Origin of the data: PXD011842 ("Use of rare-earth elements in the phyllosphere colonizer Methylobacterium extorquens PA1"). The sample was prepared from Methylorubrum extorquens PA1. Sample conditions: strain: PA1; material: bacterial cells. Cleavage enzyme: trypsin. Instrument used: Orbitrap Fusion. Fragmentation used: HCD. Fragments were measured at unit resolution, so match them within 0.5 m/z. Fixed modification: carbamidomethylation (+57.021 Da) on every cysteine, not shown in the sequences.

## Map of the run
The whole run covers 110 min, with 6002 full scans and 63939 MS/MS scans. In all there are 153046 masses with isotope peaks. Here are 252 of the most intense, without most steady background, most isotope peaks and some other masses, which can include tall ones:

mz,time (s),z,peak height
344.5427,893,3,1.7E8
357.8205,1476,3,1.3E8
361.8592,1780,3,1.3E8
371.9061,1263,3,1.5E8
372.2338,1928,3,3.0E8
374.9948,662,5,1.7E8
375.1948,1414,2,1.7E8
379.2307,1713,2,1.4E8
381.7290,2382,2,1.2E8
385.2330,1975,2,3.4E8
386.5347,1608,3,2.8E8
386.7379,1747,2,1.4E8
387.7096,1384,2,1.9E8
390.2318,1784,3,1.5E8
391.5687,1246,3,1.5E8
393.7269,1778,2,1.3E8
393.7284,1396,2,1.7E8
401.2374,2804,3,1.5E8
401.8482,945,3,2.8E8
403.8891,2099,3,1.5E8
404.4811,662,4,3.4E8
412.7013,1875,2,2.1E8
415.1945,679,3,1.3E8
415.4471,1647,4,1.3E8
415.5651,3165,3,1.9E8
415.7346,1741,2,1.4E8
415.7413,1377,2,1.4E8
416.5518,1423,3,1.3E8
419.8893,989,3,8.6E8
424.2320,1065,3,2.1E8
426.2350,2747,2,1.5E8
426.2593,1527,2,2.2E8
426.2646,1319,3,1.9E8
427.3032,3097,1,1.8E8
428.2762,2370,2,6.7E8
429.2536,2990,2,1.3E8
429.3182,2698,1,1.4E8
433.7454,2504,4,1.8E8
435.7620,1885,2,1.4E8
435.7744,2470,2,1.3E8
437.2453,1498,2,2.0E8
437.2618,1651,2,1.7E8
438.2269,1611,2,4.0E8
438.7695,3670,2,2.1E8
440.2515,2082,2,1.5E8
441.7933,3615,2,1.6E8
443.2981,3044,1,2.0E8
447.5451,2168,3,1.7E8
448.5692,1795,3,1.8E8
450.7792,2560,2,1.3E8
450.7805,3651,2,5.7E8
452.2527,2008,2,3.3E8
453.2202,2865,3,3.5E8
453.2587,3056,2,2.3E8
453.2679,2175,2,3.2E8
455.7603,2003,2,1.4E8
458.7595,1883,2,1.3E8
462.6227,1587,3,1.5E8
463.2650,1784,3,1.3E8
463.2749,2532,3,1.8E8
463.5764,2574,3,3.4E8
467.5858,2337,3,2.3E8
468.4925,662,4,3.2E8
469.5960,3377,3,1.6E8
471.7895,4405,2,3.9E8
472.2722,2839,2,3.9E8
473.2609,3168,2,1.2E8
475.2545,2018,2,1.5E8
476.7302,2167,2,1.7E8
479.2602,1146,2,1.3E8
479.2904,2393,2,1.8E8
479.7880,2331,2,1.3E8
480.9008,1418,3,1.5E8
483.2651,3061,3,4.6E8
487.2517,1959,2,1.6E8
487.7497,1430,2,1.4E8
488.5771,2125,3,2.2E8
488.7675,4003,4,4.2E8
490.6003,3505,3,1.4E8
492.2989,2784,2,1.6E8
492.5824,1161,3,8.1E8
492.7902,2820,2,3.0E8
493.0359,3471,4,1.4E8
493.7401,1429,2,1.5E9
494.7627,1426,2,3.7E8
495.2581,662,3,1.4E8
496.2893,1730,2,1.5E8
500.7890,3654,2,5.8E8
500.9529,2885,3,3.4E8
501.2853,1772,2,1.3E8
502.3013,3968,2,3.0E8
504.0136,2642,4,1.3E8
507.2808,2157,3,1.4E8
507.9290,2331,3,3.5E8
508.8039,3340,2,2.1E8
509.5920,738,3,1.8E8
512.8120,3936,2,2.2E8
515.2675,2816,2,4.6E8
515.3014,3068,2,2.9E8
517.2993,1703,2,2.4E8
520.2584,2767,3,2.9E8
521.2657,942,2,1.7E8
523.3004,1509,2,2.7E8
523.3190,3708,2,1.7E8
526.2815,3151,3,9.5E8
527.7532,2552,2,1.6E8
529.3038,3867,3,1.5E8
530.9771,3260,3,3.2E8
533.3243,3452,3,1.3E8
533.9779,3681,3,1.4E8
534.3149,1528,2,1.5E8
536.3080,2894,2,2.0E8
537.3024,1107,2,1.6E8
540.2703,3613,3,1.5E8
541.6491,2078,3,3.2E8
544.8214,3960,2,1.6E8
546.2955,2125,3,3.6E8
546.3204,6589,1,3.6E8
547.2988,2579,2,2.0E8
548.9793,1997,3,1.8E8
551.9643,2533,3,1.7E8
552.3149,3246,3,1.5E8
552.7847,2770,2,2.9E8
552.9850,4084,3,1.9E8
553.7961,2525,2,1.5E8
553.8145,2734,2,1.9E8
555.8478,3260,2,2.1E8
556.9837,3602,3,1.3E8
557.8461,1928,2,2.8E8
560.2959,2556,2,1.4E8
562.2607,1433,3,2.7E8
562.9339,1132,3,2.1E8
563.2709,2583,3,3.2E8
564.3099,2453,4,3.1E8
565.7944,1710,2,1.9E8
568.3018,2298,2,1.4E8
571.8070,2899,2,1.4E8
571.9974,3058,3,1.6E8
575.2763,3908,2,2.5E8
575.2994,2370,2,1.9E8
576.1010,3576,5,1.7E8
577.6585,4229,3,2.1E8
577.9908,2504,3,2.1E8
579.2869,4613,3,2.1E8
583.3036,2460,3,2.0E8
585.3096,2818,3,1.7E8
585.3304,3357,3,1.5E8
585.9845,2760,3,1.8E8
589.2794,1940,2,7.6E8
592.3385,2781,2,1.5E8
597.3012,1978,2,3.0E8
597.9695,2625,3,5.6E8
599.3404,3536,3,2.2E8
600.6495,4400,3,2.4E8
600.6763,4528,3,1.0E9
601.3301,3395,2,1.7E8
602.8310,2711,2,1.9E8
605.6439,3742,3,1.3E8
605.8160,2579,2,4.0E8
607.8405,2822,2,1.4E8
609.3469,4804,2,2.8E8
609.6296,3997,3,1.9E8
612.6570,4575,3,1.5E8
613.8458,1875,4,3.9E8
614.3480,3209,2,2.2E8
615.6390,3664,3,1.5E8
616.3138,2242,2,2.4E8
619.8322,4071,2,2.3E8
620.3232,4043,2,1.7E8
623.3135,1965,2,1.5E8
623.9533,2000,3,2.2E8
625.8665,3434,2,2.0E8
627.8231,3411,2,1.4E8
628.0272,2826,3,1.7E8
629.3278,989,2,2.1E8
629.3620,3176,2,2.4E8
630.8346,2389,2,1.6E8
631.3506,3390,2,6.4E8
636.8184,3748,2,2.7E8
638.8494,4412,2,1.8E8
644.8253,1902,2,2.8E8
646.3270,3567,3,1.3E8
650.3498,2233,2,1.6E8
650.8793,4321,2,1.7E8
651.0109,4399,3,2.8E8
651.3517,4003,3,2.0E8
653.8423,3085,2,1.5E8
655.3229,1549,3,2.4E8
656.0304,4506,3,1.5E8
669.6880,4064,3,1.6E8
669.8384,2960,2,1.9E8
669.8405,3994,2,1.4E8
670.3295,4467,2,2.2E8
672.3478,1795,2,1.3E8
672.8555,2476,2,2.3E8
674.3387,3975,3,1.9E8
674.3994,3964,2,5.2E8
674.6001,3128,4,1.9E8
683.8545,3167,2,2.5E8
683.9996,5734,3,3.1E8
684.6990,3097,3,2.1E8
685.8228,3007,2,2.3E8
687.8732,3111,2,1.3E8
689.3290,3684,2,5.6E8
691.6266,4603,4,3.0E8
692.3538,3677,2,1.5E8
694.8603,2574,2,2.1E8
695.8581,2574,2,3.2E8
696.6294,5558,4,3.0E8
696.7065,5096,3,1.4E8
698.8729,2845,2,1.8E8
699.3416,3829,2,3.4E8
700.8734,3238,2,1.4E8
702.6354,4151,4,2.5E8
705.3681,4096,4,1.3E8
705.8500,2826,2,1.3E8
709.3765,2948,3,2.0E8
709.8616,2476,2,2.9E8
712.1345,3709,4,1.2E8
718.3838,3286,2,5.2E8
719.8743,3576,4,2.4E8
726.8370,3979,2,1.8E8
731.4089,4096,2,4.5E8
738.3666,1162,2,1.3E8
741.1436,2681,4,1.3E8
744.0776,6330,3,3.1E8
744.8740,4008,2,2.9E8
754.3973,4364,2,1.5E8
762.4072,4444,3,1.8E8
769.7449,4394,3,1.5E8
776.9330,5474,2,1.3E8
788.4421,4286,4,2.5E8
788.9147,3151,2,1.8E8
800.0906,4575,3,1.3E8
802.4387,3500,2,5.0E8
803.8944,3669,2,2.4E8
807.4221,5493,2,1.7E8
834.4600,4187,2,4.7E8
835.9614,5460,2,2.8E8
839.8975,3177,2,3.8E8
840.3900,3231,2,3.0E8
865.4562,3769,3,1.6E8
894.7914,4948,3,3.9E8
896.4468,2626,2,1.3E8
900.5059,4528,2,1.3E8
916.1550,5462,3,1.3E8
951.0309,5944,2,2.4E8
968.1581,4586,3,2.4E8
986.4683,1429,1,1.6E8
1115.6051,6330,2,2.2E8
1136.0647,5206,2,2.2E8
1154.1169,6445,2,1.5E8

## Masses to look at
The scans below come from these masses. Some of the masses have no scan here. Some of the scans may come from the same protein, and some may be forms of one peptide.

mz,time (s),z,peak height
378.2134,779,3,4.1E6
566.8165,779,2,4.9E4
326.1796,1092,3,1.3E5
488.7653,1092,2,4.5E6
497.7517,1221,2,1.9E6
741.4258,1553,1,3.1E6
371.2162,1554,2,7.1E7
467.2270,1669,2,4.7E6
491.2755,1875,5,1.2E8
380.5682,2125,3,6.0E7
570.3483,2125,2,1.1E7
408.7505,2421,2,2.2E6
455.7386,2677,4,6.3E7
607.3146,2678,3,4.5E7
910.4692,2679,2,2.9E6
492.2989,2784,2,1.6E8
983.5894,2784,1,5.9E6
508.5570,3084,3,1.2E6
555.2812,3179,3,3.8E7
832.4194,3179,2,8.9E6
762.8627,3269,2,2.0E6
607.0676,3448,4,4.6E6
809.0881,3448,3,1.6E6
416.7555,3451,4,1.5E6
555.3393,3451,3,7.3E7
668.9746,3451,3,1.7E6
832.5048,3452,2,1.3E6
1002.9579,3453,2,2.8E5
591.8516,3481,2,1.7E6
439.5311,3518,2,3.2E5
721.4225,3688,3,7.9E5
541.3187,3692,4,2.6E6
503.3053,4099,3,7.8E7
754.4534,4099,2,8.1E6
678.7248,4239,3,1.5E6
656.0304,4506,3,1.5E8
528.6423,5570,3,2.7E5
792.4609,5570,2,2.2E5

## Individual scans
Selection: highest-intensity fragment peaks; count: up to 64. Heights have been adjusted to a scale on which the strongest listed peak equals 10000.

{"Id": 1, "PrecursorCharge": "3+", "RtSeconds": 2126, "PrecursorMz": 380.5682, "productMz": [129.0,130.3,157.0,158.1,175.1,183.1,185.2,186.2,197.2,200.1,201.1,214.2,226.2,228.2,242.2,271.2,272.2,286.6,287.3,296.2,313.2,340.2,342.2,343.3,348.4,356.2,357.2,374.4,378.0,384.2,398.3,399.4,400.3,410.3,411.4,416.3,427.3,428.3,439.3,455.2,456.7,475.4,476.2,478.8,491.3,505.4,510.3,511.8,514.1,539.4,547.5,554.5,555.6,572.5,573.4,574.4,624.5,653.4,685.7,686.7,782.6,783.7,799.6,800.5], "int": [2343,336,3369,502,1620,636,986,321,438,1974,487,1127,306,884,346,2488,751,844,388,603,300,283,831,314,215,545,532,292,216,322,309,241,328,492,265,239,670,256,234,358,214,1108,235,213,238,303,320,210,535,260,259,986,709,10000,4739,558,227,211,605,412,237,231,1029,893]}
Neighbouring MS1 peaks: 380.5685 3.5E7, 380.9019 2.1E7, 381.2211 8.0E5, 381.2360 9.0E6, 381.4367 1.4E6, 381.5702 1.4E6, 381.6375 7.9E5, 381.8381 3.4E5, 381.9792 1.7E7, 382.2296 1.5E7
Matched peaks: 175.1 (y1), 185.2 (b2), 214.2 (a3), 228.2 (b5^2), 242.2 (b3), 286.6 (y5^2), 374.4 (y3), 400.3 (y7^2), 475.4 (y4), 476.2 (y4 13C), 572.5 (y5), 573.4 (y5 13C), 799.6 (y7)
Putative IDs:
#1 IAGVNIPTAKR (99%)
Source protein: Small ribosomal subunit protein uS13 (rpsM, A9W4R8, Methylorubrum extorquens)

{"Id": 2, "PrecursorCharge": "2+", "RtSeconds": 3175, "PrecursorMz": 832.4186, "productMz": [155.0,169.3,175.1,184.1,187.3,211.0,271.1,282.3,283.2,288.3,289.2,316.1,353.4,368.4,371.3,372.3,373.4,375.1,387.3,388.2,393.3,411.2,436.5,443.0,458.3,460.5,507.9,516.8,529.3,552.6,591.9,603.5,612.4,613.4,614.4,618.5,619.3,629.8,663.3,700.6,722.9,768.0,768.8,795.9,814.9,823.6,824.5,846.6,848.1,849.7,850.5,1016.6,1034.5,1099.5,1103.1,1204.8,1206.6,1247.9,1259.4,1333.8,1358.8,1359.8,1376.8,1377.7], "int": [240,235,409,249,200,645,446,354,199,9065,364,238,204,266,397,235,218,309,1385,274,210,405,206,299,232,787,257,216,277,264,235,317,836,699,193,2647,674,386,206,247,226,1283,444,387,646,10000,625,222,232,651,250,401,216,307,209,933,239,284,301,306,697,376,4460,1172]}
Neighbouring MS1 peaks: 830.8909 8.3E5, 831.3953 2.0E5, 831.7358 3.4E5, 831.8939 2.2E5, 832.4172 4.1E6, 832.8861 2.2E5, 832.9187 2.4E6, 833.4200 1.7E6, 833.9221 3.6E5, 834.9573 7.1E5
Matched peaks: 175.1 (y1), 288.3 (y2), 411.2 (b4-H2O), 460.5 (y4), 618.5 (y10^2), 700.6 (b6), 768.0 (y13^2), 823.6 (precursor-H2O^2), 846.6 (b7-NH3), 1204.8 (b10), 1333.8 (y11-NH3), 1358.8 (b12-H2O), 1376.8 (b12), 1377.7 (b12 13C)
Putative IDs:
#1 EAIDRDYIVEGDLR (90%)
Source protein: Small ribosomal subunit protein uS13 (rpsM, A9W4R8, Methylorubrum extorquens)

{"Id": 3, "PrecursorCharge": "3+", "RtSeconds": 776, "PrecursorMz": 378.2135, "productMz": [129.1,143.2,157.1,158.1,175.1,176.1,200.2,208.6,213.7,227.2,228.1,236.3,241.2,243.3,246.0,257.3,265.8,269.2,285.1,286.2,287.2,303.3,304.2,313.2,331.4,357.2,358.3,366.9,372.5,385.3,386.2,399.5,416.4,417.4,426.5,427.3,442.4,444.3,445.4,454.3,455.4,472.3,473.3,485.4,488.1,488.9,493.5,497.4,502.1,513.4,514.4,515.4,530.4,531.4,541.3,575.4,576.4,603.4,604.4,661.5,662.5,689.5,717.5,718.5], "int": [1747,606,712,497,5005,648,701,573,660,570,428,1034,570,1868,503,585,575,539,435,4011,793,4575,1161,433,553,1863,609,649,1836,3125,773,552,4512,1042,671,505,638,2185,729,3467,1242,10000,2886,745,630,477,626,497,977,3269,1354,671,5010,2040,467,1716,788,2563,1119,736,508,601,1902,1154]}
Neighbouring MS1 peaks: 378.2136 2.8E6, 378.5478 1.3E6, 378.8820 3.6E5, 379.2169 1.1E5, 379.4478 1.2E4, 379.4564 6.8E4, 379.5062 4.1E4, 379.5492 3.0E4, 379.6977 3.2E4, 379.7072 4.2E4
Matched peaks: 129.1 (a1), 157.1 (y1-H2O), 175.1 (y1), 265.8 (y4^2), 286.2 (b2), 303.3 (y2), 331.4 (y5^2), 357.2 (a3), 372.5 (precursor-H2O^3), 385.3 (b3), 386.2 (b3 13C), 416.4 (y3), 417.4 (y3 13C), 454.3 (b4-H2O), 455.4 (b4-H2O 13C), 472.3 (b4), 473.3 (b4 13C), 530.4 (y4), 531.4 (y4 13C), 603.4 (b5), 604.4 (b5 13C), 661.5 (y5), 717.5 (b6), 718.5 (b6 13C)
Putative IDs:
#1 REVSMNIKR (99%)
Source protein: Small ribosomal subunit protein uS13 (rpsM, A9W4R8, Methylorubrum extorquens)

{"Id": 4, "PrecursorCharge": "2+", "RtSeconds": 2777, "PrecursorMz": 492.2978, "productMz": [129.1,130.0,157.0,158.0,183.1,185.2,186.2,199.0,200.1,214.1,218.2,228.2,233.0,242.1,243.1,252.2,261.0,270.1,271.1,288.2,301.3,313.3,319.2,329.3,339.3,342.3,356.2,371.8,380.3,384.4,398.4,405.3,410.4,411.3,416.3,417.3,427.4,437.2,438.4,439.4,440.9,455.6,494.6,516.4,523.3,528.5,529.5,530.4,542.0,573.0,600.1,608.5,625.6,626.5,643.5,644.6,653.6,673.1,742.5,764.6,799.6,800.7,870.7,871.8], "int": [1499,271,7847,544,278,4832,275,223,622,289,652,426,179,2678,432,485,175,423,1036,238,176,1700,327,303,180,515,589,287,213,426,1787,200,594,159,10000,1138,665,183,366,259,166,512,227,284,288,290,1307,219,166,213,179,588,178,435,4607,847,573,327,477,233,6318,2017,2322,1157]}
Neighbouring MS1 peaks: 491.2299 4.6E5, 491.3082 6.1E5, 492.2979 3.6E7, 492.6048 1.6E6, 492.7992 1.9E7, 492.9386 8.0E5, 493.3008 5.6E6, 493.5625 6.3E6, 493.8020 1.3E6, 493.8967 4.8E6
Relative to scan 1, this peptide measures about 156.10 Da lighter. The peaks in common include scan 1's b2 and b3. Shifted by that mass: that scan's y3 to 218.2 (y2 here), y4 to 319.2 (y3 here), y5 to 416.3 (y4 here), y7 to 643.5 (y6 here).
Matched peaks: 185.2 (b2), 218.2 (y2), 242.1 (b3), 313.3 (a4), 319.2 (y3), 371.8 (y7^2), 398.4 (y4-H2O), 416.3 (y4), 417.3 (y4 13C), 438.4 (b5-NH3), 529.5 (y5), 530.4 (y5 13C), 626.5 (y6-NH3), 643.5 (y6), 644.6 (y6 13C), 742.5 (y7), 799.6 (y8), 800.7 (y8 13C), 870.7 (y9), 871.8 (y9 13C)
Putative IDs:
#1 IAGVNIPTAK (99%)
Source protein: Small ribosomal subunit protein uS13 (rpsM, A9W4R8, Methylorubrum extorquens)

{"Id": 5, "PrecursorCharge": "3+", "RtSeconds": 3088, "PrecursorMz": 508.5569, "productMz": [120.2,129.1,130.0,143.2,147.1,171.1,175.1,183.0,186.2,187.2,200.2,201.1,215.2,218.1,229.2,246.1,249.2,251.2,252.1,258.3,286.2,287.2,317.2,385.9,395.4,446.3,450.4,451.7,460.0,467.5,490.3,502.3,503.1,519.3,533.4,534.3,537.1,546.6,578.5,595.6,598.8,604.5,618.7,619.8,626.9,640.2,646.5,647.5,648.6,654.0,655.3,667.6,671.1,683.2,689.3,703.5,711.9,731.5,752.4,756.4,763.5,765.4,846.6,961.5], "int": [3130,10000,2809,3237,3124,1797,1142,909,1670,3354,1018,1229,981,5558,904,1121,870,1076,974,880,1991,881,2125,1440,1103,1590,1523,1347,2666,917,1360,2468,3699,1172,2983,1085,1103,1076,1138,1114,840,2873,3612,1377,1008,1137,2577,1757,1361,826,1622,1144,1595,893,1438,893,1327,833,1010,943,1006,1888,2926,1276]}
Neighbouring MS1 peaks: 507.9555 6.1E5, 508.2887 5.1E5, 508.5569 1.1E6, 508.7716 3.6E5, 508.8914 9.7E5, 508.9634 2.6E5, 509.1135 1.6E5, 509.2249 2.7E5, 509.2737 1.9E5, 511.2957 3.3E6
Matched peaks: none
Putative IDs: unknown

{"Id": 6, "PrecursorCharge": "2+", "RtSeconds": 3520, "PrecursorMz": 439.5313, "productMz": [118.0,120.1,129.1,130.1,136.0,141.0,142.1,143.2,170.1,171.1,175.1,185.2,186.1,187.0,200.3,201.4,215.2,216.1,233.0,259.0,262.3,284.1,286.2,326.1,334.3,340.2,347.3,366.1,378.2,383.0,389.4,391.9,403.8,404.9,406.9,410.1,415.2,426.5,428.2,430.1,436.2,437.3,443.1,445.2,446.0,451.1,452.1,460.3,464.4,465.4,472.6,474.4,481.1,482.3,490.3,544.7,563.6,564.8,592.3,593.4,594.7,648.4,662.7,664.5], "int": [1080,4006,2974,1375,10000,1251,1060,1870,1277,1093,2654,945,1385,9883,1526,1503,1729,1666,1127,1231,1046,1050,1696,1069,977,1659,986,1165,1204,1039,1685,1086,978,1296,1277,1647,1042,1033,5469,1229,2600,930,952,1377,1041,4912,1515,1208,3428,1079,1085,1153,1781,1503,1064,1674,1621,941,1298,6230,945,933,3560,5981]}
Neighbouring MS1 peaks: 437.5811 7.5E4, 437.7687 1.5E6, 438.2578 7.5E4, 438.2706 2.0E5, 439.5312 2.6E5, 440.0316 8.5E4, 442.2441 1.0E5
Matched peaks: none
Putative IDs: unidentified

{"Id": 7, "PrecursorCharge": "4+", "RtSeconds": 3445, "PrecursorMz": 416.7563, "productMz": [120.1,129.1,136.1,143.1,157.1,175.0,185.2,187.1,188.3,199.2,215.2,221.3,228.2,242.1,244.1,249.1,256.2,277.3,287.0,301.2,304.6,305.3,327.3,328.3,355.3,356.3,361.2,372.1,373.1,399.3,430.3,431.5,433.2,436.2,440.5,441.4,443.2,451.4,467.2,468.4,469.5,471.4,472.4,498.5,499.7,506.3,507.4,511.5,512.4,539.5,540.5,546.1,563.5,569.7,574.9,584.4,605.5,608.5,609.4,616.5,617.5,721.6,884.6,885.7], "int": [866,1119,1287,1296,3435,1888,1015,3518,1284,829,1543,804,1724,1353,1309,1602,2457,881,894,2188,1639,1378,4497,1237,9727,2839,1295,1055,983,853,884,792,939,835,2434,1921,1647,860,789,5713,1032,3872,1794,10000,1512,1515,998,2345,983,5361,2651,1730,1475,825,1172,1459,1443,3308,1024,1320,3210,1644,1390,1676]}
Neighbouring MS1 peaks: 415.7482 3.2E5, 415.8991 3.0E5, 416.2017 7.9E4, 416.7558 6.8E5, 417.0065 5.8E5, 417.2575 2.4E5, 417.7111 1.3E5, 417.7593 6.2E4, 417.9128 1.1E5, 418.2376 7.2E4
Matched peaks: 136.1 (immonium Y), 228.2 (a2), 244.1 (y2), 256.2 (b2), 301.2 (y3), 327.3 (a3), 355.3 (b3), 356.3 (b3 13C), 443.2 (y8^2), 451.4 (b4-NH3), 468.4 (b4), 469.5 (b4 13C), 471.4 (y5), 539.5 (b5), 563.5 (y10^2), 608.5 (y6), 609.4 (y6 13C), 721.6 (y7), 884.6 (y8)
Putative IDs:
#1 RVVIALQYIHGIGPK (99%)
Source protein: Small ribosomal subunit protein uS13 (rpsM, A9W4R8, Methylorubrum extorquens)

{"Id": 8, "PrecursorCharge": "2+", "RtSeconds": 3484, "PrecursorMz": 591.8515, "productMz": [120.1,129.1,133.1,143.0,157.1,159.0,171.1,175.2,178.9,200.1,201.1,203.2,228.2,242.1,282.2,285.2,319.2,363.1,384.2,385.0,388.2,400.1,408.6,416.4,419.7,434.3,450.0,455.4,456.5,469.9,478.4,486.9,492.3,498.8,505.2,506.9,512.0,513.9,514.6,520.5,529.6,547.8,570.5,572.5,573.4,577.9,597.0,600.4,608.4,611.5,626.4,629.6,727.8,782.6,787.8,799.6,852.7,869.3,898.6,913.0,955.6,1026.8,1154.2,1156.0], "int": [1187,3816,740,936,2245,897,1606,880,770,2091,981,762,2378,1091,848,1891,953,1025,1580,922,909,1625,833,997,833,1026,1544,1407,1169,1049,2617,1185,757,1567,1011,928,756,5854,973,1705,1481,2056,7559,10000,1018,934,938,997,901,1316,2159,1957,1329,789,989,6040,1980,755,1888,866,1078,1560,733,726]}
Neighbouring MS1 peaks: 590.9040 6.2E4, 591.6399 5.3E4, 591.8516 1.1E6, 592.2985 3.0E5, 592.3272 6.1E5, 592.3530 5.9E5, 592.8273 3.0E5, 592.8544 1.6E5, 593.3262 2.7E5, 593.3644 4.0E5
Compared with scan 1, this peptide measures about 43.01 Da heavier. The peaks in common include scan 1's y1, y5 and y7. Moved by the same mass: scan 1's b2 to 228.2, b3 to 285.2.
Matched peaks: 129.1 (a1), 157.1 (b1), 175.2 (y1), 200.1 (a2), 228.2 (b2), 285.2 (b3), 384.2 (b4), 450.0 (y8^2), 478.4 (y9^2), 513.9 (y10^2), 572.5 (y5), 573.4 (y5 13C), 611.5 (b6), 782.6 (y7-NH3), 799.6 (y7), 898.6 (y8), 955.6 (y9), 1026.8 (y10)
Putative IDs:
#1 (+43.01)-IAGVNIPTAKR (90%)
Source protein: Small ribosomal subunit protein uS13 (rpsM, A9W4R8, Methylorubrum extorquens)

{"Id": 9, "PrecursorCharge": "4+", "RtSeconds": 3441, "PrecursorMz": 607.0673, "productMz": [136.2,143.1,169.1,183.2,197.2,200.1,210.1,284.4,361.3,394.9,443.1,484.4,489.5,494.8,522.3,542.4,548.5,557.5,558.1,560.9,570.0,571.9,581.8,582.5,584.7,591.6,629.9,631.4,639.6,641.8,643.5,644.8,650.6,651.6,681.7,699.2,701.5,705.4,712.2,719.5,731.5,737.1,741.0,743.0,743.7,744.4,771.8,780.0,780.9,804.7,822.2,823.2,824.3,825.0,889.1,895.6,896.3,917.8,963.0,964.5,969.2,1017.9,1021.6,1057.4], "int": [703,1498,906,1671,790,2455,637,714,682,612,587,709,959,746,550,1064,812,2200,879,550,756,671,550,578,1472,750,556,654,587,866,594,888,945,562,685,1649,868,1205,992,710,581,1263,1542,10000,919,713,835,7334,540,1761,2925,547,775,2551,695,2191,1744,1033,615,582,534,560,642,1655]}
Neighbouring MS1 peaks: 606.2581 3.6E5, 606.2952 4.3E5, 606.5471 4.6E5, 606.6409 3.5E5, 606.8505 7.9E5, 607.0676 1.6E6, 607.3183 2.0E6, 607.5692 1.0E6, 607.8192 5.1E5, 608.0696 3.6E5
Matched peaks: 183.2 (b2-NH3), 443.1 (b8^2), 489.5 (y4), 641.8 (y11-H2O^2 or b11^2), 650.6 (y11^2), 701.5 (y6-H2O), 705.4 (y18^3), 719.5 (y6), 743.0 (y19^3), 771.8 (y13^2), 804.7 (b14^2), 822.2 (y14^2), 895.6 (y15^2 or b16-H2O^2), 917.8 (y8), 969.2 (b17^2), 1057.4 (y18^2)
Putative IDs:
#1 AQLADHFTLERPEVVTEQVSR (99%)
Source protein: Dual-specificity RNA methyltransferase RlmN (rlmN, A9W383, Methylorubrum extorquens)

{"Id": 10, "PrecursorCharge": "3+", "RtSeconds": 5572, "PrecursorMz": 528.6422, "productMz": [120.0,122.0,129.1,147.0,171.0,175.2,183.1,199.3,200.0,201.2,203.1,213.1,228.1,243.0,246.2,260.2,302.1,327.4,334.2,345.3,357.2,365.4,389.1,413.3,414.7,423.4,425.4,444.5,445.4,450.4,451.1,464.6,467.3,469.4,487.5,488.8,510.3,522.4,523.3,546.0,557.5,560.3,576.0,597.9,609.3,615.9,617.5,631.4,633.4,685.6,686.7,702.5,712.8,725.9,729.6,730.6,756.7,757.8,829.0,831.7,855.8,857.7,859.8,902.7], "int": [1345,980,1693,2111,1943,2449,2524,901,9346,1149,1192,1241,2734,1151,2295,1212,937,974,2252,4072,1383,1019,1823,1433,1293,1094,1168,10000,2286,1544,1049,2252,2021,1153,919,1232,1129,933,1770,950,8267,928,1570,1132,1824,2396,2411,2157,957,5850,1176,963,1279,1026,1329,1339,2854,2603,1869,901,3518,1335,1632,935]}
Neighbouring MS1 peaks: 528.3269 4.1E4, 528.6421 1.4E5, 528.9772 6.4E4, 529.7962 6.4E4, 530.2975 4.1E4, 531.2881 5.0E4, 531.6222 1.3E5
Matched peaks: 175.2 (y1), 200.0 (a2), 228.1 (b2), 246.2 (y2), 345.3 (y3), 365.4 (b7^2), 444.5 (y4), 445.4 (y4 13C), 450.4 (b9^2), 487.5 (b5), 557.5 (y5), 685.6 (y6), 686.7 (y6 13C), 729.6 (b7), 756.7 (y7), 855.8 (y8)
Putative IDs:
#1 NLSTAEIVAQLVVAR (99%)
Source protein: Dual-specificity RNA methyltransferase RlmN (rlmN, A9W383, Methylorubrum extorquens)

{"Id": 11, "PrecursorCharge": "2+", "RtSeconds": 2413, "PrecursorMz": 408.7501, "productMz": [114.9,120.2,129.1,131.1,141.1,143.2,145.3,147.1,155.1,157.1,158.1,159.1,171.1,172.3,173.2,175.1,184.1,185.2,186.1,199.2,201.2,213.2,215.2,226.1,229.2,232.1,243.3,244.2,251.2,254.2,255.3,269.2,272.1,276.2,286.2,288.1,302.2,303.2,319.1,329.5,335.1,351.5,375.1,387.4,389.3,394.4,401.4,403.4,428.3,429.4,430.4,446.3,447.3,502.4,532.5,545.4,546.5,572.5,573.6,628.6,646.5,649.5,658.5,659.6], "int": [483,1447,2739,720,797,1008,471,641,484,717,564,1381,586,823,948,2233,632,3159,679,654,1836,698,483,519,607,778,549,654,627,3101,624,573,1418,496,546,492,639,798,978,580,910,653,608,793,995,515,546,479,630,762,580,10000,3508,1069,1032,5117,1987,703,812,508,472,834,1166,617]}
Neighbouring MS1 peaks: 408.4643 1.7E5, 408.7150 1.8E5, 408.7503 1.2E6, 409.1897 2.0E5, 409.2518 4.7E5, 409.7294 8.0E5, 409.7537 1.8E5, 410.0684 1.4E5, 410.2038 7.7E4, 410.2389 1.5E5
Matched peaks: 131.1 (a2), 141.1 (b2-H2O), 159.1 (b2), 175.1 (y1), 244.2 (a3), 254.2 (b3-H2O), 272.1 (b3), 276.2 (y2), 389.3 (y3), 446.3 (y4), 447.3 (y4 13C), 545.4 (y5), 546.5 (y5 13C), 658.5 (y6), 659.6 (y6 13C)
Putative IDs:
#1 ASLVGLTR (95%)
Source protein: Dual-specificity RNA methyltransferase RlmN (rlmN, A9W383, Methylorubrum extorquens)

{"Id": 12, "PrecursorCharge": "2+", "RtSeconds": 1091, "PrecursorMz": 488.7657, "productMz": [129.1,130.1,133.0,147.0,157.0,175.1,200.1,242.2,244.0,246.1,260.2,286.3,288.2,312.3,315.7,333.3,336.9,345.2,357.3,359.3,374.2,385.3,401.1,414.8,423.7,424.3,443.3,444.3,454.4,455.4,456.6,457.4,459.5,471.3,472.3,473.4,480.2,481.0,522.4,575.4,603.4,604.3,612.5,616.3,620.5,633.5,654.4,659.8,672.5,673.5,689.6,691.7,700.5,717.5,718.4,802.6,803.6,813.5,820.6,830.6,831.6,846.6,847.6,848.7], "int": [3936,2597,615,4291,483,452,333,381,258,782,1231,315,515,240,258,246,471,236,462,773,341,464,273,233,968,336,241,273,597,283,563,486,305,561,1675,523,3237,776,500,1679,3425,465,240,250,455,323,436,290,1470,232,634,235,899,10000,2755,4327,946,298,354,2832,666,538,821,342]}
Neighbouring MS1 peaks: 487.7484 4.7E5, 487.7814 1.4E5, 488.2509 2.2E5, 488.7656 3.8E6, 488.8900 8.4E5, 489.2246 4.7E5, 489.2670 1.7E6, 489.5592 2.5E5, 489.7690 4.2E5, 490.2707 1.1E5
Against scan 3, this peptide measures about 156.10 Da lighter. Recurring here: scan 3's b2, b3, b4, b5 and b6. Shifted by that mass: scan 3's y2 to 147.0 (y1 here), y3 to 260.2 (y2 here), y4 to 374.2 (y3 here).
Matched peaks: 129.1 (a1 or y1-H2O), 147.0 (y1), 260.2 (y2), 286.3 (b2), 374.2 (y3), 385.3 (b3), 454.4 (b4-H2O), 472.3 (b4), 473.4 (b4 13C), 480.2 (precursor-H2O^2), 575.4 (y5-NH3 or a5), 603.4 (b5), 604.3 (b5 13C), 700.5 (b6-NH3), 717.5 (b6), 718.4 (b6 13C), 813.5 (b7-NH3), 820.6 (y7), 830.6 (b7), 831.6 (b7 13C)
Putative IDs:
#1 REVSMNIK (99%)
Source protein: Small ribosomal subunit protein uS13 (rpsM, A9W4R8, Methylorubrum extorquens)

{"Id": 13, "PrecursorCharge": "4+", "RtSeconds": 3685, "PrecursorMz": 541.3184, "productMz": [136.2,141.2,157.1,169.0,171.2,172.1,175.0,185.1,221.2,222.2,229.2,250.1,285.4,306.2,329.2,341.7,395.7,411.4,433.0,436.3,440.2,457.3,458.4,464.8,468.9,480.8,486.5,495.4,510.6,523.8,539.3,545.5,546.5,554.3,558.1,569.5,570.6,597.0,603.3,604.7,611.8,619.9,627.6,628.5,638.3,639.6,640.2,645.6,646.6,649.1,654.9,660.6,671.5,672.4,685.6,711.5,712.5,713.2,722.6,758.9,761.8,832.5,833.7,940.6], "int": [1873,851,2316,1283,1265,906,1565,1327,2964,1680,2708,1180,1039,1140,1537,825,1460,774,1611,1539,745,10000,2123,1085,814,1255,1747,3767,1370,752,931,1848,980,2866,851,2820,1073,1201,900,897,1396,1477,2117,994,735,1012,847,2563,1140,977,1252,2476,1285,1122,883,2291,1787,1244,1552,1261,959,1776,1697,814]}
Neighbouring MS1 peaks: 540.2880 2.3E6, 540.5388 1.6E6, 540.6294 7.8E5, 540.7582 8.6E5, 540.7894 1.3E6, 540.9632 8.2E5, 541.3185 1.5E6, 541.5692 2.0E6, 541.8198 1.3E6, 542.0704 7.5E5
Matched peaks: 157.1 (a2), 185.1 (b2), 440.2 (y4-NH3), 457.3 (y4), 458.4 (y4 13C), 671.5 (y6)
Putative IDs:
#1 ALPAIEKAPEVTALSTLPGRK (99%)
Source protein: Dual-specificity RNA methyltransferase RlmN (rlmN, A9W383, Methylorubrum extorquens)

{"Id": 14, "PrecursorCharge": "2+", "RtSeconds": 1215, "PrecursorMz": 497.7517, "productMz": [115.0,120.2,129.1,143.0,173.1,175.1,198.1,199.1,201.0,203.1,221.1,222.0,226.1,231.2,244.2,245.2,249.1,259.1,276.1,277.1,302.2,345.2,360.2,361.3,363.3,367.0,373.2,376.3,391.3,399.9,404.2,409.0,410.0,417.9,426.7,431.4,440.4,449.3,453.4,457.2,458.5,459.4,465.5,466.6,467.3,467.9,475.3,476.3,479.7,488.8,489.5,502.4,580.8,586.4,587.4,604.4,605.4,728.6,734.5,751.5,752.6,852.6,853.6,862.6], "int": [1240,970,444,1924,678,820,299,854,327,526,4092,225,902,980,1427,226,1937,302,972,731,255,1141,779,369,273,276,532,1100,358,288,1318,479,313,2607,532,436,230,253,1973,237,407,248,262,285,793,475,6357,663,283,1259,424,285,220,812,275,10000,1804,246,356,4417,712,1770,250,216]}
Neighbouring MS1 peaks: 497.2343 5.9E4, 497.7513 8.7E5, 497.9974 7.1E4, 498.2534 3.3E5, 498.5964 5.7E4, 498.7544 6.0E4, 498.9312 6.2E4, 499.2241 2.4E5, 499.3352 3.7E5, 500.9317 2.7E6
Matched peaks: 115.0 (a2), 120.2 (immonium F), 143.0 (b2), 175.1 (y1), 226.1 (b3-H2O), 244.2 (b3), 259.1 (y2-NH3), 276.1 (y2), 363.3 (a4), 373.2 (b4-H2O), 376.3 (y6^2), 391.3 (b4), 404.2 (y3), 417.9 (y7-H2O^2), 453.4 (y8-H2O^2), 475.3 (y4), 476.3 (y4 13C), 488.8 (precursor-H2O^2), 502.4 (b5-H2O), 586.4 (y5-H2O), 604.4 (y5), 605.4 (y5 13C), 751.5 (y6), 752.6 (y6 13C), 852.6 (y7), 853.6 (y7 13C)
Putative IDs:
#1 AATFEAQTR (99%)
Source protein: TerB family tellurite resistance protein (BK022_11495, A0A1S1P9C1, Methylorubrum extorquens)

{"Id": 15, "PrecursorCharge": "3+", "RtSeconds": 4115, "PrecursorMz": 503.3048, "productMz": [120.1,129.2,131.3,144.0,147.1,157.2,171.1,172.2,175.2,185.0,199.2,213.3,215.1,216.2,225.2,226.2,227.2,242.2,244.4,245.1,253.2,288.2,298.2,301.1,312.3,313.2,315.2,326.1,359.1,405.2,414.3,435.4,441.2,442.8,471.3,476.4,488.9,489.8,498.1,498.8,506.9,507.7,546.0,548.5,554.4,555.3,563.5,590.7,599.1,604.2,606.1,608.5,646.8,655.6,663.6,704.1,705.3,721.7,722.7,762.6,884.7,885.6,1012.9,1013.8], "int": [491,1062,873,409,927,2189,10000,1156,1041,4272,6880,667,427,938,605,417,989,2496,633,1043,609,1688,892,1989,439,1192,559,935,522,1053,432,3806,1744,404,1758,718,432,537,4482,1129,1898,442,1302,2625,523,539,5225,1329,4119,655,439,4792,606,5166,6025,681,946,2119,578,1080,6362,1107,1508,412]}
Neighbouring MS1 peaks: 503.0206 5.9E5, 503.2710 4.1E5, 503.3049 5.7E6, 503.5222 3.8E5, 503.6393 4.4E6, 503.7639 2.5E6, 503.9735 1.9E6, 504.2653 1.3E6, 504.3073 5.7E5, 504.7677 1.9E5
Relative to scan 7, the neutral mass is about 156.10 Da lighter. The peaks in common include scan 7's y2, y3, y5, y6, y7, y8 and y10^2. Moved by the same mass: scan 7's b3 to 199.2 (b2 here), b4 to 312.3 (b3 here).
Matched peaks: 129.2 (y1-H2O), 147.1 (y1), 171.1 (a2), 199.2 (b2), 244.4 (y2), 301.1 (y3), 312.3 (b3), 414.3 (y4), 471.3 (y5), 506.9 (y9^2), 563.5 (y10^2), 599.1 (y11^2), 608.5 (y6), 655.6 (y12^2), 705.3 (y13^2), 721.7 (y7), 722.7 (y7 13C), 884.7 (y8), 885.6 (y8 13C), 1012.9 (y9), 1013.8 (y9 13C)
Putative IDs:
#1 VVIALQYIHGIGPK (99%)
Source protein: Small ribosomal subunit protein uS13 (rpsM, A9W4R8, Methylorubrum extorquens)

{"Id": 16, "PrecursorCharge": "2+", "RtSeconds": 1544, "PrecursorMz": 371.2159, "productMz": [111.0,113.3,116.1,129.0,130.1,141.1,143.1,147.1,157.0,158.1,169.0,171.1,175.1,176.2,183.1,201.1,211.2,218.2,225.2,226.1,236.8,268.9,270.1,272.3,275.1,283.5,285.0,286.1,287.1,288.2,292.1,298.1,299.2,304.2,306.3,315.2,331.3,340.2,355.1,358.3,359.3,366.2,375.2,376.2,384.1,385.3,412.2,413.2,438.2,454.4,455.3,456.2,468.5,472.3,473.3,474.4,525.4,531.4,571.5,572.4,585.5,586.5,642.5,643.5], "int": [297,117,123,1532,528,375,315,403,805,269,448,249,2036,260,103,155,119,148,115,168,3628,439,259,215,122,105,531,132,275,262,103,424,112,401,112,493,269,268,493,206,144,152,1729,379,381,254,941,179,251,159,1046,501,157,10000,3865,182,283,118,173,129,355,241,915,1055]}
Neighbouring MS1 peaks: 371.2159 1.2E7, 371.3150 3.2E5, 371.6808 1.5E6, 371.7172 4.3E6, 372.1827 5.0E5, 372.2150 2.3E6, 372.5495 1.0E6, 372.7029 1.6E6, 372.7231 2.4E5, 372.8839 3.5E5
Matched peaks: 129.0 (a2), 157.0 (b2), 175.1 (y1), 236.8 (y4^2), 287.1 (y2-NH3), 304.2 (y2), 375.2 (y3), 376.2 (y3 13C), 438.2 (b5), 455.3 (y4-NH3), 472.3 (y4), 473.3 (y4 13C), 585.5 (y5), 642.5 (y6)
Putative IDs:
#1 VGIPAER (99%)
Source protein: Small ribosomal subunit protein uS13 (rpsM, A9W4R8, Methylorubrum extorquens)

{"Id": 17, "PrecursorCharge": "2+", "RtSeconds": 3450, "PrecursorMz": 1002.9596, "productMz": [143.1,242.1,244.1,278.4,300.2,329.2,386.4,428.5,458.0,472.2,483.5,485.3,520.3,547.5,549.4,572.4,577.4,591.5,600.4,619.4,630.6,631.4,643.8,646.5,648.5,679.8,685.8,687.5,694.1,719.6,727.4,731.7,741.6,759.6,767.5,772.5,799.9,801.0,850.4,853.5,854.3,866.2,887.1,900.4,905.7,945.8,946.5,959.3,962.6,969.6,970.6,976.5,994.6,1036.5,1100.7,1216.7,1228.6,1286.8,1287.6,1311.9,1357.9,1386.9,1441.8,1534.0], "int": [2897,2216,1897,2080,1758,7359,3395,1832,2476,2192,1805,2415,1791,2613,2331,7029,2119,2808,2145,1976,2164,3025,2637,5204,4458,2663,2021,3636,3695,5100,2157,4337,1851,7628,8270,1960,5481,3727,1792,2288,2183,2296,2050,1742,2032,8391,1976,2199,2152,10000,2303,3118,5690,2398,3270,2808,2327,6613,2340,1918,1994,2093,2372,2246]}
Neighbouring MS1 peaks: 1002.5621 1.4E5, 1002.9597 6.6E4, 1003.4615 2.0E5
Matched peaks: 300.2 (b3), 329.2 (y3), 472.2 (b5), 485.3 (y10^2), 572.4 (y6), 591.5 (a6), 619.4 (b6), 643.8 (y13^2), 687.5 (y7), 694.1 (y14^2), 759.6 (b8-H2O), 767.5 (y15^2), 853.5 (y17^2), 905.7 (b9), 945.8 (y19^2), 969.6 (y10), 970.6 (y10 13C), 1036.5 (b10), 1100.7 (y11), 1228.6 (y12), 1386.9 (y14), 1534.0 (y15)
Putative IDs:
#1 DALGDFTGQMPGKDGGEPGR (99%)
Source protein: Dual-specificity RNA methyltransferase RlmN (rlmN, A9W383, Methylorubrum extorquens)

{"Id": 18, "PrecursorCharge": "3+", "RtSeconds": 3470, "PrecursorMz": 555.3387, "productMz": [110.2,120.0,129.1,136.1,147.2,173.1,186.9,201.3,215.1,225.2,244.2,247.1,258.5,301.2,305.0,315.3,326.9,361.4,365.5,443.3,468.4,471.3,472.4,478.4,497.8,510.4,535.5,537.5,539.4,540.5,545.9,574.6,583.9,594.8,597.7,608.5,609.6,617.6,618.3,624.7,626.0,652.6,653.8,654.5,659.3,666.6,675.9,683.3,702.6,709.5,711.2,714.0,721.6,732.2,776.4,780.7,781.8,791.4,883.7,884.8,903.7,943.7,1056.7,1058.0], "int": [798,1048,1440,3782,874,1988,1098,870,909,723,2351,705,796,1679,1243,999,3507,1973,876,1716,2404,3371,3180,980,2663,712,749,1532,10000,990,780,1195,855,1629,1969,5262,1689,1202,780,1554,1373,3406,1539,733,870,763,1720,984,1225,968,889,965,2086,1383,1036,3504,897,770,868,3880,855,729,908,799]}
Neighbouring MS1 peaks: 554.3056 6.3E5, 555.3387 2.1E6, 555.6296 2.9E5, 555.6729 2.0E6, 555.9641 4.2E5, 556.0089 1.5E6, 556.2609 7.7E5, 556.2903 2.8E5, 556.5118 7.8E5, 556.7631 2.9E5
The same neutral mass as scan 7, at another charge and at about the same time. The peaks in common include scan 7's b4, b5, y2, y3, y5, y6, y7 and y8.
Matched peaks: 110.2 (immonium H), 136.1 (immonium Y), 147.2 (y1), 244.2 (y2), 301.2 (y3), 305.0 (y6^2), 326.9 (b6^2), 361.4 (y7^2), 468.4 (b4), 471.3 (y5), 539.4 (b5), 540.5 (b5 13C), 597.7 (b10^2), 608.5 (y6), 609.6 (y6 13C), 626.0 (b11^2), 652.6 (b6), 653.8 (b6 13C), 711.2 (b13^2), 721.6 (y7), 780.7 (b7), 781.8 (b7 13C), 884.8 (y8), 943.7 (b8), 1056.7 (b9)
Putative IDs:
#1 RVVIALQYIHGIGPK (99%)
Source protein: Small ribosomal subunit protein uS13 (rpsM, A9W4R8, Methylorubrum extorquens)

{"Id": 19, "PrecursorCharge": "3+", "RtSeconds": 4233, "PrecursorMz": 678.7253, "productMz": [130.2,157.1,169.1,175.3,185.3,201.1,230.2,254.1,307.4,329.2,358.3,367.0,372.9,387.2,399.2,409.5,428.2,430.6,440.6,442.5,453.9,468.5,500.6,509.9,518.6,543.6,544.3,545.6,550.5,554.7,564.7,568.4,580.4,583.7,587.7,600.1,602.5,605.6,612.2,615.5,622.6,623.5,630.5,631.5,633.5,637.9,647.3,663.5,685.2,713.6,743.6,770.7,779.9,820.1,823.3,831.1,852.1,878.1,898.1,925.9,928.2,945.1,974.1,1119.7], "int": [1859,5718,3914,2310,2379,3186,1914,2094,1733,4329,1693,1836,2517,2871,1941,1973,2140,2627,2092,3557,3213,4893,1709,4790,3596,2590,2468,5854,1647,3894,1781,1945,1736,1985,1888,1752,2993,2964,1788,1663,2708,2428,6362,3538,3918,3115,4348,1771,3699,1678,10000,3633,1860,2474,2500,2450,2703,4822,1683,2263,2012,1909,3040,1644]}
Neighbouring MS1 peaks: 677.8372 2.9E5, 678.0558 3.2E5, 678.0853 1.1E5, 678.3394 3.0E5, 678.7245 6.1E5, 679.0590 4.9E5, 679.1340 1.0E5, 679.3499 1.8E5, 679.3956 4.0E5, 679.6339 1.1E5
Compared with scan 13, this peptide measures about 128.09 Da lighter. The peaks in common include scan 13's b2. Moved by the same mass: scan 13's y4 to 329.2 (y3 here), y6 to 543.6 (y5 here).
Matched peaks: 157.1 (a2 or y1-H2O), 175.3 (y1), 185.3 (b2), 329.2 (y3), 442.5 (y4), 543.6 (y5), 630.5 (y6), 743.6 (y7), 925.9 (y18^2), 1119.7 (b11)
Putative IDs:
#1 ALPAIEKAPEVTALSTLPGR (90%)
Source protein: Dual-specificity RNA methyltransferase RlmN (rlmN, A9W383, Methylorubrum extorquens)

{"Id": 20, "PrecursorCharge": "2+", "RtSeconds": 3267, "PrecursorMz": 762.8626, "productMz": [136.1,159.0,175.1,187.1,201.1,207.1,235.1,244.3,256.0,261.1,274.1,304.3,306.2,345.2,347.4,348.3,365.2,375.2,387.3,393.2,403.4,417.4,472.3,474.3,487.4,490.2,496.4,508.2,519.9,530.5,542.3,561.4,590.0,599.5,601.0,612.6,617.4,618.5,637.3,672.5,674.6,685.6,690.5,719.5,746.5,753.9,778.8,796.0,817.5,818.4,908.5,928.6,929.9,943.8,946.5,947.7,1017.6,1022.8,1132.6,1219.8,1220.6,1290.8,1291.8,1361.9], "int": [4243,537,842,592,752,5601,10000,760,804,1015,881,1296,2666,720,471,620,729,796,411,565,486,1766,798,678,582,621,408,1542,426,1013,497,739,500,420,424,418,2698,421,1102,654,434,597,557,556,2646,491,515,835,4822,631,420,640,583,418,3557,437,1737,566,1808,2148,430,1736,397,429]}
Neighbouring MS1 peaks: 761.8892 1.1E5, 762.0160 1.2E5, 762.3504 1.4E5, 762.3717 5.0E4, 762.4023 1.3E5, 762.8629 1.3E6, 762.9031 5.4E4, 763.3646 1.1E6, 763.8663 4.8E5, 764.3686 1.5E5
Matched peaks: 175.1 (y1), 207.1 (a2), 235.1 (b2), 304.3 (y2), 306.2 (b3), 365.2 (a4), 375.2 (b4-H2O), 393.2 (b4), 417.4 (y3), 490.2 (b5-H2O), 508.2 (b5), 530.5 (y4), 561.4 (b6-H2O), 599.5 (y5-H2O), 617.4 (y5), 618.5 (y5 13C), 690.5 (b7-H2O), 746.5 (y6), 753.9 (precursor-H2O^2), 817.5 (y7), 818.4 (y7 13C), 908.5 (b9), 928.6 (y8-H2O), 946.5 (y8), 947.7 (y8 13C), 1017.6 (y9), 1132.6 (y10), 1219.8 (y11), 1220.6 (y11 13C), 1290.8 (y12), 1291.8 (y12 13C)
Putative IDs:
#1 YAASDAEAESLIER (99%)
Source protein: TerB family tellurite resistance protein (BK022_11495, A0A1S1P9C1, Methylorubrum extorquens)

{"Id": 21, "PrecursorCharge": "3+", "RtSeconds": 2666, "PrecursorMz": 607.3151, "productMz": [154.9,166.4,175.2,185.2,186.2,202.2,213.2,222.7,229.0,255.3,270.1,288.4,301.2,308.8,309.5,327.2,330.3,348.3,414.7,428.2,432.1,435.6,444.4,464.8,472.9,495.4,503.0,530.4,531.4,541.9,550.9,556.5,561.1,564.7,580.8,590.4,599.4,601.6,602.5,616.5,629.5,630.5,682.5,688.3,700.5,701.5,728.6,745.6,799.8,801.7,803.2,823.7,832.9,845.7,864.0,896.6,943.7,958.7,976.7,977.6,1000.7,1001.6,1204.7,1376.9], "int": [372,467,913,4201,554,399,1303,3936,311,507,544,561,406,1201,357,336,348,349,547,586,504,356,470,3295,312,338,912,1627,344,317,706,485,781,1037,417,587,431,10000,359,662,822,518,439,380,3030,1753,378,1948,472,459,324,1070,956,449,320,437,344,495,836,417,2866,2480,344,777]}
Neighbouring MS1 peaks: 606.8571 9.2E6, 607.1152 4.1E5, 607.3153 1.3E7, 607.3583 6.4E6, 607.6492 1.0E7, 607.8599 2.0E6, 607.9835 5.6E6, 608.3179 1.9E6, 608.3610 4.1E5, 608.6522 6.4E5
Against scan 2, this peptide measures about 156.10 Da heavier. Shared peaks include scan 2's b6, b10, b12 and y1. Shifted by that mass: that scan's y2 to 444.4 (y3 here), y4 to 616.5 (y5 here).
Matched peaks: 166.4 (y2^2), 175.2 (y1), 222.7 (y3^2), 308.8 (y5^2), 444.4 (y3), 464.8 (y11^3), 561.1 (y9^2), 564.7 (y14^3), 599.4 (y5-NH3), 601.6 (precursor-H2O^3), 616.5 (y5), 682.5 (b6-H2O), 700.5 (b6), 701.5 (b6 13C), 728.6 (y6-NH3), 745.6 (y6 or b13^2), 823.7 (b14^2), 958.7 (b8-H2O), 976.7 (b8), 977.6 (b8 13C), 1204.7 (b10), 1376.9 (b12)
Putative IDs:
#1 EAIDRDYIVEGDLRR (99%)
Source protein: Small ribosomal subunit protein uS13 (rpsM, A9W4R8, Methylorubrum extorquens)

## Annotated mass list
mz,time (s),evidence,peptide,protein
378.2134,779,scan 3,REVSMNIKR,rpsM
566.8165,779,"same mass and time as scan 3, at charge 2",REVSMNIKR,rpsM
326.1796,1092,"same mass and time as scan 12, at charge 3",REVSMNIK,rpsM
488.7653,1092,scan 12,REVSMNIK,rpsM
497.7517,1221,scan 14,AATFEAQTR,TerB family tellurite resistance protein (A0A1S1P9C1)
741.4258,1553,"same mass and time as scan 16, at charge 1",VGIPAER,rpsM
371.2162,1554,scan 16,VGIPAER,rpsM
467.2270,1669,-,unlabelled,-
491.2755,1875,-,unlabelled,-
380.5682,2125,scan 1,IAGVNIPTAKR,rpsM
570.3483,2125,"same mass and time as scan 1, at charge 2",IAGVNIPTAKR,rpsM
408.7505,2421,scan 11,ASLVGLTR,rlmN
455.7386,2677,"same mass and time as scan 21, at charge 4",EAIDRDYIVEGDLRR,rpsM
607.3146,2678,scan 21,EAIDRDYIVEGDLRR,rpsM
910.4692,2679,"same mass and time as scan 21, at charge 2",EAIDRDYIVEGDLRR,rpsM
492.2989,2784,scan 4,IAGVNIPTAK,rpsM
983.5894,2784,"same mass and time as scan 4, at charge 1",IAGVNIPTAK,rpsM
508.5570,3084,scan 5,unlabelled,-
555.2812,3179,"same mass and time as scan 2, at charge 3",EAIDRDYIVEGDLR,rpsM
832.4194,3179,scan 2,EAIDRDYIVEGDLR,rpsM
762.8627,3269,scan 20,YAASDAEAESLIER,TerB family tellurite resistance protein (A0A1S1P9C1)
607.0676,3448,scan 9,AQLADHFTLERPEVVTEQVSR,rlmN
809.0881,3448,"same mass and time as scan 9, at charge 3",AQLADHFTLERPEVVTEQVSR,rlmN
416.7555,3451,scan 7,RVVIALQYIHGIGPK,rpsM
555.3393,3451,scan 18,RVVIALQYIHGIGPK,rpsM
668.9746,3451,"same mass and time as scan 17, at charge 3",DALGDFTGQMPGKDGGEPGR,rlmN
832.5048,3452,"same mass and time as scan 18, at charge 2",RVVIALQYIHGIGPK,rpsM
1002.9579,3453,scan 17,DALGDFTGQMPGKDGGEPGR,rlmN
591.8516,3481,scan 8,(+43.01)-IAGVNIPTAKR,rpsM
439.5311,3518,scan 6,unlabelled,-
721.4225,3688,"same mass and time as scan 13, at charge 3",ALPAIEKAPEVTALSTLPGRK,rlmN
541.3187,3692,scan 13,ALPAIEKAPEVTALSTLPGRK,rlmN
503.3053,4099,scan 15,VVIALQYIHGIGPK,rpsM
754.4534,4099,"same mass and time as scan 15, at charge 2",VVIALQYIHGIGPK,rpsM
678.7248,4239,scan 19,ALPAIEKAPEVTALSTLPGR,rlmN
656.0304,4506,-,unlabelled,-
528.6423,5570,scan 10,NLSTAEIVAQLVVAR,rlmN
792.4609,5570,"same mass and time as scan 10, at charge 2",NLSTAEIVAQLVVAR,rlmN

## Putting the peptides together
- Scans 1, 2, 3, 4, 7, 8, 12, 15, 16, 18 and 21: 9 peptides of Small ribosomal subunit protein uS13 (rpsM, A9W4R8, Methylorubrum extorquens). These scans cover residues 4-28, 37-43 and 58-80 of its 122 residues.
- Scans 9, 10, 11, 13, 17 and 19: 6 peptides of Dual-specificity RNA methyltransferase RlmN (rlmN, A9W383, Methylorubrum extorquens). These scans cover residues 15-43, 91-111 and 173-207 of its 425 residues.
- Scans 14 and 20: 2 peptides of TerB family tellurite resistance protein (BK022_11495, A0A1S1P9C1, Methylorubrum extorquens). These scans cover residues 64-86 of its 158 residues.